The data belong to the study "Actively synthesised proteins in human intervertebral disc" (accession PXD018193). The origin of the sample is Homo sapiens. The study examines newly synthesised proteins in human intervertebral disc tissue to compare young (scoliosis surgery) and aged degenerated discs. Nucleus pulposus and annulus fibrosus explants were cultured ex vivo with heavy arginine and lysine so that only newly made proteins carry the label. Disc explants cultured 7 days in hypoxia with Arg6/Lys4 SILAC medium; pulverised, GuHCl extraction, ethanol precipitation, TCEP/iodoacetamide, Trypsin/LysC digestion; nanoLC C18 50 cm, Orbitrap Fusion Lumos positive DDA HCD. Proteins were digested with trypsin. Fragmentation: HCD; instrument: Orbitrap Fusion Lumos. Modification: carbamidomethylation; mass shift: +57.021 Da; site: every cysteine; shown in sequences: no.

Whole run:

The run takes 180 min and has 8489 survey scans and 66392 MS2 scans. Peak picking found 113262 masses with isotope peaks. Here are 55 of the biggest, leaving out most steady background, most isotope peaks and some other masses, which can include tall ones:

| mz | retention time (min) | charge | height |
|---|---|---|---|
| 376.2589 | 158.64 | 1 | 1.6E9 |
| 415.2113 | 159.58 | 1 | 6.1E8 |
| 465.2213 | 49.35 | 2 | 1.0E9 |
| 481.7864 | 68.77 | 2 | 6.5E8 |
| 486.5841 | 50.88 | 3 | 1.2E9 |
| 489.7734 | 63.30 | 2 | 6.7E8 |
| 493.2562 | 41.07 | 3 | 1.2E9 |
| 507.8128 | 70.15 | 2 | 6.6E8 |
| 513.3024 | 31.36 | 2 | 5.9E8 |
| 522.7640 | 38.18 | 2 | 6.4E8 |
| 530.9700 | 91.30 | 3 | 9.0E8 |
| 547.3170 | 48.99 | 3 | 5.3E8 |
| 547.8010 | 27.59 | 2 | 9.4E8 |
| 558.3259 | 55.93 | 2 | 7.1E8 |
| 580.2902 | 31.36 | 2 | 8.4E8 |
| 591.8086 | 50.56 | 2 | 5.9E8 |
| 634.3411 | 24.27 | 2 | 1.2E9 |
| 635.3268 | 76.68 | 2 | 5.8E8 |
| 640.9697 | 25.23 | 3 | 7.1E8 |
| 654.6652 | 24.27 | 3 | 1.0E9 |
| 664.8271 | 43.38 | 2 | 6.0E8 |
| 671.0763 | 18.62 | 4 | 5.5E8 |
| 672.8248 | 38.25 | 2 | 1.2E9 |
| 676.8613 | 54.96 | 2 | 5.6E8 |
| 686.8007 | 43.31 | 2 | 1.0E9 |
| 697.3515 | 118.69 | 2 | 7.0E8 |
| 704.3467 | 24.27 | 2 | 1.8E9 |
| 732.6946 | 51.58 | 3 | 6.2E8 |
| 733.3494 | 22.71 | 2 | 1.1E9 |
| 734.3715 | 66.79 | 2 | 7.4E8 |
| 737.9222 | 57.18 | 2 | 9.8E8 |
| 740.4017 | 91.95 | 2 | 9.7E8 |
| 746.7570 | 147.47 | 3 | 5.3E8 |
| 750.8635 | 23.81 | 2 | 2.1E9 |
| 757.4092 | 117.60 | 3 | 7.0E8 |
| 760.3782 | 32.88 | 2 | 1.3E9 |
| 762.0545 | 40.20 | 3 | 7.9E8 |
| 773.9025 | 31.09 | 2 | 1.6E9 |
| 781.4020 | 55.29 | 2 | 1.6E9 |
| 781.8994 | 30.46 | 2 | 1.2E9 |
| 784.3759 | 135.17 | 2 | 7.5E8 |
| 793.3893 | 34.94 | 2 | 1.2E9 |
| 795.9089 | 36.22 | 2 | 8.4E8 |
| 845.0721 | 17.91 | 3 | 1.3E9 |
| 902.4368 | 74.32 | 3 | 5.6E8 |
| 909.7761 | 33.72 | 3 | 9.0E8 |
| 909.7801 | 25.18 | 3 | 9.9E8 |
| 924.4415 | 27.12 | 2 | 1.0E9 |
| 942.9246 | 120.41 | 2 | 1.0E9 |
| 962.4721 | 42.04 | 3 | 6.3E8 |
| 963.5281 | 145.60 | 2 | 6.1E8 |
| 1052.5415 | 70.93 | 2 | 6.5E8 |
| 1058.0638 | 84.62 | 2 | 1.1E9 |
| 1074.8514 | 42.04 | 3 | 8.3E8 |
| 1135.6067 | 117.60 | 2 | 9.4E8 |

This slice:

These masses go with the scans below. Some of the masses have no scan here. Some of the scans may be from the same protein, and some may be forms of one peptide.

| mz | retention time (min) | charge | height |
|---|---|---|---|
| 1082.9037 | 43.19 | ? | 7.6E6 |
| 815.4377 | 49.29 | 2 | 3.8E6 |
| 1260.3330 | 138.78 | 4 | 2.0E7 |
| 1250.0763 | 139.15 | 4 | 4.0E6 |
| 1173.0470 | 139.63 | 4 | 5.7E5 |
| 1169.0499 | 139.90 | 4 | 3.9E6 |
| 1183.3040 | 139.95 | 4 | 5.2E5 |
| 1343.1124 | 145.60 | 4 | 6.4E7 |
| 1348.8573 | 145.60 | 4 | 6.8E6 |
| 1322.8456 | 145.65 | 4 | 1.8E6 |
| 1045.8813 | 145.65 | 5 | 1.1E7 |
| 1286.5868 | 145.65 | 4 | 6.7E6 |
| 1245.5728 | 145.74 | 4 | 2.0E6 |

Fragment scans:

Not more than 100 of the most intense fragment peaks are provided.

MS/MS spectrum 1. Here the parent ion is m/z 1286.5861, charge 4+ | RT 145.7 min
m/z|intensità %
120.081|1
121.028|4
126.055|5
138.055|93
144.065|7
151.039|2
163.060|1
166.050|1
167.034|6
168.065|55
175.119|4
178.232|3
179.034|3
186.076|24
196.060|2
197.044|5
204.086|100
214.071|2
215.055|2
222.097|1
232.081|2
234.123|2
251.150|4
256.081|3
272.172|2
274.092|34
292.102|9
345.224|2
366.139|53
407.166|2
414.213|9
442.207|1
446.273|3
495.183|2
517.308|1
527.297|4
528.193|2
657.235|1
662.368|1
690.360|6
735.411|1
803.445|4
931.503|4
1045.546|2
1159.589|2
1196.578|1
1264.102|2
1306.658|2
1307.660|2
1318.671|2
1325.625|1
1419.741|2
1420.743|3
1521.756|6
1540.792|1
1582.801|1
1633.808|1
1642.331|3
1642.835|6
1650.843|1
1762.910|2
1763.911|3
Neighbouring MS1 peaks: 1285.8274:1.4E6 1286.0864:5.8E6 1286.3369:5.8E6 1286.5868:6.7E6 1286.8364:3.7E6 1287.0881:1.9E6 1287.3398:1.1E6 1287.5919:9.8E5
Best candidate: IHYLYLQNNFITELPVESFQNATGLR plus an N-glycan near 2061 Da; its composition is open, taking the precursor as the M+2 isotope peak [highly likely, 90%]
From: Prolargin (PRELP, P51888)
Peak identities: 120.081 is immonium F, 138.055 is oxonium HexNAc fragment, 144.065 is oxonium HexNAc fragment, 168.065 is oxonium HexNAc-2H2O, 175.119 is y1, 186.076 is oxonium HexNAc-H2O, 204.086 is oxonium HexNAc, 251.150 is b2, 345.224 is y3, 366.139 is oxonium HexHexNAc, 414.213 is b3, 446.273 is y4, 517.308 is y5, 527.297 is b4, 528.193 is oxonium Hex2HexNAc, 662.368 is a5, 690.360 is b5, 803.445 is b6, 931.503 is b7, 1045.546 is b8, 1159.589 is b9, 1306.658 is b10, 1307.660 is b10 M+1, 1318.671 is y12, 1419.741 is b11, 1420.743 is b11 M+1, 1540.792 is Y0++, 1642.331 is Y1++, 1642.835 is Y1++ M+1, 1762.910 is b14, 1763.911 is b14 M+1

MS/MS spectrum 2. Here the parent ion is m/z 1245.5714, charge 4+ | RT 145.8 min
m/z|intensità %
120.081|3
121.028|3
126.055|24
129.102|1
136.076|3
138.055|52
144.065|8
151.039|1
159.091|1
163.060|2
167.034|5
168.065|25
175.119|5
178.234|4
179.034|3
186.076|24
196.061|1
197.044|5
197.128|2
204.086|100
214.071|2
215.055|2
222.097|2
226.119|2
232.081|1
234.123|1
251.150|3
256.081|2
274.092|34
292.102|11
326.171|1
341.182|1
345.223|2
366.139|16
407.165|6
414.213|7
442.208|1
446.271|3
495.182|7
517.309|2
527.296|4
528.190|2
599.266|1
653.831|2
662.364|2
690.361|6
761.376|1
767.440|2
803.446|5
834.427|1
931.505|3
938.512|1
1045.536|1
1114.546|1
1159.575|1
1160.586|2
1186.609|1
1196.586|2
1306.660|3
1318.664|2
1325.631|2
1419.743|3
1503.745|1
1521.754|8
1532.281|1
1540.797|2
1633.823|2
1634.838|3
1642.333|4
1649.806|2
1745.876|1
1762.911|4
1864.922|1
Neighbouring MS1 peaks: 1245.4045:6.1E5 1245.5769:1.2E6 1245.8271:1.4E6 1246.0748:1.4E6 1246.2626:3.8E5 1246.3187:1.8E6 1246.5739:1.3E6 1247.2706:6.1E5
Best candidate: IHYLYLQNNFITELPVESFQNATGLR, glycosylated (about 1899 Da of glycan, composition uncertain) [highly likely, 90%]
From: Prolargin (PRELP, P51888)
Peak identities: 120.081 is immonium F, 136.076 is immonium Y, 138.055 is oxonium HexNAc fragment, 144.065 is oxonium HexNAc fragment, 168.065 is oxonium HexNAc-2H2O, 175.119 is y1, 186.076 is oxonium HexNAc-H2O, 197.128 is internal PV, 204.086 is oxonium HexNAc, 251.150 is b2, 326.171 is internal PVE, 345.223 is y3, 366.139 is oxonium HexHexNAc, 414.213 is b3, 446.271 is y4, 517.309 is y5, 527.296 is b4, 528.190 is oxonium Hex2HexNAc, 653.831 is b10++, 662.364 is a5, 690.361 is b5, 803.446 is b6, 931.505 is b7, 1045.536 is b8, 1159.575 is b9, 1160.586 is b9 M+1, 1306.660 is b10, 1318.664 is y12, 1419.743 is b11, 1503.745 is b12-NH3, 1540.797 is Y0++, 1642.333 is Y1++, 1649.806 is b13, 1745.876 is b14-NH3, 1762.911 is b14

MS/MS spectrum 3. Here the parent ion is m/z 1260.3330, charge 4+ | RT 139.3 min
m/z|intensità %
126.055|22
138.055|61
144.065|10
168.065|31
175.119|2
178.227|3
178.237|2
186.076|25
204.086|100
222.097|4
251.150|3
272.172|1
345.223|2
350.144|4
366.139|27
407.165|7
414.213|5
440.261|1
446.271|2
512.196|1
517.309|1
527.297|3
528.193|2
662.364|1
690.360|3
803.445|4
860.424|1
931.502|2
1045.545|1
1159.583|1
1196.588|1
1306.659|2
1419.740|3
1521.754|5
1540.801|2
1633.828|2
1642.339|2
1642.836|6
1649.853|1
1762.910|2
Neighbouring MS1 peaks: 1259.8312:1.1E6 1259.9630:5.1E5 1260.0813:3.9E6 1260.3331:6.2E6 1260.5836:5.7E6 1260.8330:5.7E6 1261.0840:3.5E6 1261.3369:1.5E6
Best candidate: IHYLYLQNNFITELPVESFQNATGLR, glycosylated (about 1956 Da of glycan, composition uncertain), taking the precursor as the M+2 isotope peak [highly likely, 90%]
From: Prolargin (PRELP, P51888)
Peak identities: 138.055 is oxonium HexNAc fragment, 144.065 is oxonium HexNAc fragment, 168.065 is oxonium HexNAc-2H2O, 175.119 is y1, 186.076 is oxonium HexNAc-H2O, 204.086 is oxonium HexNAc, 251.150 is b2, 345.223 is y3, 366.139 is oxonium HexHexNAc, 414.213 is b3, 446.271 is y4, 512.196 is oxonium HexHexNAcFuc, 517.309 is y5, 527.297 is b4, 528.193 is oxonium Hex2HexNAc, 662.364 is a5, 690.360 is b5, 803.445 is b6, 931.502 is b7, 1045.545 is b8, 1159.583 is b9, 1306.659 is b10, 1419.740 is b11, 1540.801 is Y0++, 1642.339 is Y1++, 1642.836 is Y1++ M+1, 1762.910 is b14

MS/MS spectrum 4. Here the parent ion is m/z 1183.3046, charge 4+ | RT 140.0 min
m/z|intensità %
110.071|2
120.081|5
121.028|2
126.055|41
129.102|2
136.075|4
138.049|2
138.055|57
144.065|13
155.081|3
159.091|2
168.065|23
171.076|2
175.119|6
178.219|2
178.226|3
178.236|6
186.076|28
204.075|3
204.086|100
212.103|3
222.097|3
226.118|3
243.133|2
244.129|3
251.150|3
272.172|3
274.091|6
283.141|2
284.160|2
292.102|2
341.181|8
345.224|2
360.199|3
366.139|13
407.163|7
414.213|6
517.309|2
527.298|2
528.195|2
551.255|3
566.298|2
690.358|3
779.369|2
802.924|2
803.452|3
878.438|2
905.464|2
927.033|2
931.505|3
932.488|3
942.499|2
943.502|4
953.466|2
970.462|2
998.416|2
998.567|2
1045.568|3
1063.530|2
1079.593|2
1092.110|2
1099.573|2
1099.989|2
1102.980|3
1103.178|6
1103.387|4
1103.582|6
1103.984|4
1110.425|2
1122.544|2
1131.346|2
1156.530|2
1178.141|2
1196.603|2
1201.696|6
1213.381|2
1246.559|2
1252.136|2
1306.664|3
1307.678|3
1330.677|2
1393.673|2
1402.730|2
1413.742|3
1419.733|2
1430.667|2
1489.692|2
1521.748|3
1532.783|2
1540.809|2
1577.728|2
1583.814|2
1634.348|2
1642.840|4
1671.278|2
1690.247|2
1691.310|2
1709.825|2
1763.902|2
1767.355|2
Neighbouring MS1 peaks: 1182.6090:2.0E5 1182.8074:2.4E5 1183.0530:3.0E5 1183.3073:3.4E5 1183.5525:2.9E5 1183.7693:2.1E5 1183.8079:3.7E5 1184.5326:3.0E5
Best candidate: IHYLYLQNNFITELPVESFQNATGLR with an N-glycan of about 1648 Da, composition not settled, taking the precursor as the M+2 isotope peak [highly likely, 90%]
From: Prolargin (PRELP, P51888)
Peak identities: 110.071 is immonium H, 120.081 is immonium F, 136.075 is immonium Y, 138.055 is oxonium HexNAc fragment, 144.065 is oxonium HexNAc fragment, 168.065 is oxonium HexNAc-2H2O, 175.119 is y1, 186.076 is oxonium HexNAc-H2O, 204.086 is oxonium HexNAc, 243.133 is internal EL, 251.150 is b2, 345.224 is y3, 366.139 is oxonium HexHexNAc, 414.213 is b3, 517.309 is y5, 527.298 is b4, 528.195 is oxonium Hex2HexNAc, 690.358 is b5, 803.452 is b6, 931.505 is b7, 953.466 is Y4++++, 1122.544 is y10, 1306.664 is b10, 1307.678 is b10 M+1, 1402.730 is b11-NH3, 1413.742 is y13-H2O, 1419.733 is b11, 1540.809 is Y0++

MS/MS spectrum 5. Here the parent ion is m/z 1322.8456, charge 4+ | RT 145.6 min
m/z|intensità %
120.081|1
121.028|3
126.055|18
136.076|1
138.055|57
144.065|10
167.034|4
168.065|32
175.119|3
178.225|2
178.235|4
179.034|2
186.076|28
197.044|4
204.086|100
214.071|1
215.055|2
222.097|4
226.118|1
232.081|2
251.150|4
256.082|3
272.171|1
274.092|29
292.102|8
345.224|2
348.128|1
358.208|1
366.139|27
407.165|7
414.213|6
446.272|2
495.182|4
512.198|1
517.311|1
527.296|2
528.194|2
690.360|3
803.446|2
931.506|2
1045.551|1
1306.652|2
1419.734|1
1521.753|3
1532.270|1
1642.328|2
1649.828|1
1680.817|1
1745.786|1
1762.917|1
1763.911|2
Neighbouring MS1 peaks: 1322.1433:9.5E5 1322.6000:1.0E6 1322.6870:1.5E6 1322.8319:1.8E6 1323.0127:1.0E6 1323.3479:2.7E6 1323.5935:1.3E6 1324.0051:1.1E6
Best candidate: unknown

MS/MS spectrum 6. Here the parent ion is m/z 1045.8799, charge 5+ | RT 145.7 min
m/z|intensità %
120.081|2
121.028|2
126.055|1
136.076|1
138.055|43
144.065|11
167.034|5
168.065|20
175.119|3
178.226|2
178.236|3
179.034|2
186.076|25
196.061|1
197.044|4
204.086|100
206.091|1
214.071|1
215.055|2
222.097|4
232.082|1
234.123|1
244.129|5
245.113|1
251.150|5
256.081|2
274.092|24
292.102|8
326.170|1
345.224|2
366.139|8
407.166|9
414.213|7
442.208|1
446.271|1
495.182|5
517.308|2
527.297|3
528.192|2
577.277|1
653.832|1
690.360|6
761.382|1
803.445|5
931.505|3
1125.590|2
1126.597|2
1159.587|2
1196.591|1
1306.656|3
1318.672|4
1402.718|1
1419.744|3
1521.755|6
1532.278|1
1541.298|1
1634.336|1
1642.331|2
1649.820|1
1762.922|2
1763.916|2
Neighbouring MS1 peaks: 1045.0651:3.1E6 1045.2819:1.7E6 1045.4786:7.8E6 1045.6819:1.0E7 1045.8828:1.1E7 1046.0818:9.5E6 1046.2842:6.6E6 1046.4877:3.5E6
Best candidate: none found

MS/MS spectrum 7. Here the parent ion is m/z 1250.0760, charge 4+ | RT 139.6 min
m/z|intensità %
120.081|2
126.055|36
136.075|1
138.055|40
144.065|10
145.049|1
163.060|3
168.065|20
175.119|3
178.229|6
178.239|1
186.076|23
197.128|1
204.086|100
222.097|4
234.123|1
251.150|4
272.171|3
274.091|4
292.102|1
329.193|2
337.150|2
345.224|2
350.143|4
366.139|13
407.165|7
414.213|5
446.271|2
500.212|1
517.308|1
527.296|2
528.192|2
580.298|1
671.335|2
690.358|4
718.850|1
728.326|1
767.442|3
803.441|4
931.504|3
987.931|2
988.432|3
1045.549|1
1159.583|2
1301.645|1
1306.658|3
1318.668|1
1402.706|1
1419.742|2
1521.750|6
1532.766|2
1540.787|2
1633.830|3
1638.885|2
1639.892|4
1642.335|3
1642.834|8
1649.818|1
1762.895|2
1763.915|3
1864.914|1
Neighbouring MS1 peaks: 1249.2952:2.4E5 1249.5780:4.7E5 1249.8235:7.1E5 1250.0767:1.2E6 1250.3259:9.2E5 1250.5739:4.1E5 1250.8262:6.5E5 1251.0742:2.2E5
Best candidate: IHYLYLQNNFITELPVESFQNATGLR carrying about 1915 Da of N-glycan of unsettled composition, taking the precursor as the M+2 isotope peak [highly likely, 90%]
From: Prolargin (PRELP, P51888)
Peak identities: 120.081 is immonium F, 136.075 is immonium Y, 138.055 is oxonium HexNAc fragment, 144.065 is oxonium HexNAc fragment, 168.065 is oxonium HexNAc-2H2O, 175.119 is y1, 186.076 is oxonium HexNAc-H2O, 197.128 is internal PV, 204.086 is oxonium HexNAc, 251.150 is b2, 345.224 is y3, 366.139 is oxonium HexHexNAc, 414.213 is b3, 446.271 is y4, 517.308 is y5, 527.296 is b4, 528.192 is oxonium Hex2HexNAc, 580.298 is b9++, 690.358 is b5, 803.441 is b6, 931.504 is b7, 1045.549 is b8, 1159.583 is b9, 1301.645 is y12-NH3, 1306.658 is b10, 1318.668 is y12, 1402.706 is b11-NH3, 1419.742 is b11, 1540.787 is Y0++, 1642.335 is Y1++, 1642.834 is Y1++ M+1, 1649.818 is b13, 1762.895 is b14

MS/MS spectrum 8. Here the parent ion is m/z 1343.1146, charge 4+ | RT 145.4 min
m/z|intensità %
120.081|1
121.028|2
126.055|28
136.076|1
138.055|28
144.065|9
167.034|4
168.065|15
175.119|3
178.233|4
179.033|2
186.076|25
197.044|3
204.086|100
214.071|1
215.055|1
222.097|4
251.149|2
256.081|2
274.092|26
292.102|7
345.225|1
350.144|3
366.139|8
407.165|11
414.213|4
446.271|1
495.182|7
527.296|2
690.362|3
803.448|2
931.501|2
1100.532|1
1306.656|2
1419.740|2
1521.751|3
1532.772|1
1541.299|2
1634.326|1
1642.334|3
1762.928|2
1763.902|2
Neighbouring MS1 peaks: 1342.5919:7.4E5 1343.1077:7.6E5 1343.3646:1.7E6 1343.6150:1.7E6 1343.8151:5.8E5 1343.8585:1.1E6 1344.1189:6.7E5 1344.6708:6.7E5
Best candidate: unassigned

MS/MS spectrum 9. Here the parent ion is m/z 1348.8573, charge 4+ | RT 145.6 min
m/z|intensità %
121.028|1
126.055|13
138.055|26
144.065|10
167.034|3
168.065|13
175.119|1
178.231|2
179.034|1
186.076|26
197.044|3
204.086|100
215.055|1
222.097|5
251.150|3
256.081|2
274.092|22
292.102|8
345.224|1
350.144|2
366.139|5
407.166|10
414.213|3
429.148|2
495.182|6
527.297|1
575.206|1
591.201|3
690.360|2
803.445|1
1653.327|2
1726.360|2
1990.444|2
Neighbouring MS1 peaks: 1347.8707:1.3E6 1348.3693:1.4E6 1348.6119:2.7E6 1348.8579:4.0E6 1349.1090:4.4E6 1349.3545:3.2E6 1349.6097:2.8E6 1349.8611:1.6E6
Best candidate: not identified

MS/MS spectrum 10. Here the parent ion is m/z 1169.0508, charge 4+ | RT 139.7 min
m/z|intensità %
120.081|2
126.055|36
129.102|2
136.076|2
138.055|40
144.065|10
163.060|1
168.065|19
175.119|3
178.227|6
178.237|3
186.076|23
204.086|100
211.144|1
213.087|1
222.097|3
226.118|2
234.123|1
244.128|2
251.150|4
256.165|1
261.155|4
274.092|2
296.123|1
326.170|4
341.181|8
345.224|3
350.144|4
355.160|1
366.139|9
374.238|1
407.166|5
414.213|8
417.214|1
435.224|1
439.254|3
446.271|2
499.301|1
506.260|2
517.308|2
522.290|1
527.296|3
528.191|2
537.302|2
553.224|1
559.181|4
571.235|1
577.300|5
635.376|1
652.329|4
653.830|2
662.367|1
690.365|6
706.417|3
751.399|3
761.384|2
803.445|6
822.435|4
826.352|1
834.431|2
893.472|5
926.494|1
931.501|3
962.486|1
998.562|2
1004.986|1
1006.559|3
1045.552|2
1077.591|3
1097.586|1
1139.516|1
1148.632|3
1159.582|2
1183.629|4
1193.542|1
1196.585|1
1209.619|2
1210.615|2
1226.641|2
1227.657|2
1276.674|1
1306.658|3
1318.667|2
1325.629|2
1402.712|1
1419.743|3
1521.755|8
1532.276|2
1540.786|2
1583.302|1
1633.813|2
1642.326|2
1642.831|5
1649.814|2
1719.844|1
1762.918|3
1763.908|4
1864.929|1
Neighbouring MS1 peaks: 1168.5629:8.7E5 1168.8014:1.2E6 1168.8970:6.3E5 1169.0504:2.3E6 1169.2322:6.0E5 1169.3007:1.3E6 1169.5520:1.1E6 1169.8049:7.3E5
Best candidate: IHYLYLQNNFITELPVESFQNATGLR with an N-glycan of about 1591 Da, composition not settled, taking the precursor as the M+2 isotope peak [highly likely, 90%]
From: Prolargin (PRELP, P51888)
Peak identities: 120.081 is immonium F, 136.076 is immonium Y, 138.055 is oxonium HexNAc fragment, 144.065 is oxonium HexNAc fragment, 168.065 is oxonium HexNAc-2H2O, 175.119 is y1, 186.076 is oxonium HexNAc-H2O, 204.086 is oxonium HexNAc, 211.144 is internal LP, 251.150 is b2, 326.170 is internal PVE, 345.224 is y3, 366.139 is oxonium HexHexNAc, 414.213 is b3, 439.254 is internal ELPV, 446.271 is y4, 499.301 is y5-H2O, 517.308 is y5, 527.296 is b4, 528.191 is oxonium Hex2HexNAc, 653.830 is b10++, 662.367 is a5, 690.365 is b5, 803.445 is b6, 931.501 is b7, 1045.552 is b8, 1159.582 is b9, 1306.658 is b10, 1318.667 is y12, 1402.712 is b11-NH3, 1419.743 is b11, 1540.786 is Y0++, 1642.326 is Y1++, 1642.831 is Y1++ M+1, 1649.814 is b13, 1762.918 is b14, 1763.908 is b14 M+1

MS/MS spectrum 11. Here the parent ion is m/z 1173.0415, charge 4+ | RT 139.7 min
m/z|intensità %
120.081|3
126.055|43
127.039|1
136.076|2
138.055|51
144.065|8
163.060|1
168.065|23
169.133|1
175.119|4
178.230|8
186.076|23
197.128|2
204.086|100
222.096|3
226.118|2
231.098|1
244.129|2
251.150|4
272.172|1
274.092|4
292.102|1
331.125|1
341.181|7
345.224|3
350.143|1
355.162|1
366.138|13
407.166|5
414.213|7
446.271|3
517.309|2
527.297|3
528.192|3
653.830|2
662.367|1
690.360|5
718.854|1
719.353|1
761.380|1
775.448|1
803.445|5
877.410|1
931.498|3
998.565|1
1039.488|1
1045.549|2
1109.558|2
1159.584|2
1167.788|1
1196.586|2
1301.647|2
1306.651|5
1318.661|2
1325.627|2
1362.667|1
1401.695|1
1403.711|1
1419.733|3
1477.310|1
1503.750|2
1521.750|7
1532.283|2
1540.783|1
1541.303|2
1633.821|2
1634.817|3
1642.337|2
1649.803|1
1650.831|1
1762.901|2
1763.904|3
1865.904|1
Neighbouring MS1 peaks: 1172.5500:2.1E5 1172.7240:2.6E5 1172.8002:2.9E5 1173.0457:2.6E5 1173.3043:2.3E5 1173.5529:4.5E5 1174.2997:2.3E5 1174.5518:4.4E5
Best candidate: IHYLYLQNNFITELPVESFQNATGLR, glycosylated (about 1607 Da of glycan, composition uncertain), taking the precursor as the M+2 isotope peak [highly likely, 90%]
From: Prolargin (PRELP, P51888)
Peak identities: 120.081 is immonium F, 136.076 is immonium Y, 138.055 is oxonium HexNAc fragment, 144.065 is oxonium HexNAc fragment, 168.065 is oxonium HexNAc-2H2O, 169.133 is internal PV-CO, 175.119 is y1, 186.076 is oxonium HexNAc-H2O, 197.128 is internal PV, 204.086 is oxonium HexNAc, 231.098 is internal TE, 251.150 is b2, 345.224 is y3, 366.138 is oxonium HexHexNAc, 414.213 is b3, 446.271 is y4, 517.309 is y5, 527.297 is b4, 528.192 is oxonium Hex2HexNAc, 653.830 is b10++, 662.367 is a5, 690.360 is b5, 775.448 is a6, 803.445 is b6, 931.498 is b7, 1045.549 is b8, 1159.584 is b9, 1301.647 is y12-NH3, 1306.651 is b10, 1318.661 is y12, 1419.733 is b11, 1503.750 is b12-NH3, 1540.783 is Y0++, 1642.337 is Y1++, 1762.901 is b14, 1763.904 is b14 M+1

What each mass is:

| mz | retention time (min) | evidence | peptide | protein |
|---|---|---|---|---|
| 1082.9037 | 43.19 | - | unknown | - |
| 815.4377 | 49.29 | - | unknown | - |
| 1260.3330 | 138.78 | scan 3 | IHYLYLQNNFITELPVESFQNATGLR plus an N-glycan near 1956 Da; its composition is open, taking the precursor as the M+2 isotope peak | PRELP |
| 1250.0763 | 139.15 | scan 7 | IHYLYLQNNFITELPVESFQNATGLR carrying about 1915 Da of N-glycan of unsettled composition, taking the precursor as the M+2 isotope peak | PRELP |
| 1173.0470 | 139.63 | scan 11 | IHYLYLQNNFITELPVESFQNATGLR, glycosylated (about 1607 Da of glycan, composition uncertain), taking the precursor as the M+2 isotope peak | PRELP |
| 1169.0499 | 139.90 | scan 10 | IHYLYLQNNFITELPVESFQNATGLR carrying about 1591 Da of N-glycan of unsettled composition, taking the precursor as the M+2 isotope peak | PRELP |
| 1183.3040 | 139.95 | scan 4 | IHYLYLQNNFITELPVESFQNATGLR, glycosylated (about 1648 Da of glycan, composition uncertain), taking the precursor as the M+2 isotope peak | PRELP |
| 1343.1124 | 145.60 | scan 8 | unknown | - |
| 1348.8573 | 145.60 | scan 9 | unknown | - |
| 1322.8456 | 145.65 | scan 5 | unknown | - |
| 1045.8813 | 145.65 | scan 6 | unknown | - |
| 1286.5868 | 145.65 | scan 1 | IHYLYLQNNFITELPVESFQNATGLR, glycosylated (about 2061 Da of glycan, composition uncertain), taking the precursor as the M+2 isotope peak | PRELP |
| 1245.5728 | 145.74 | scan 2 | IHYLYLQNNFITELPVESFQNATGLR carrying about 1899 Da of N-glycan of unsettled composition | PRELP |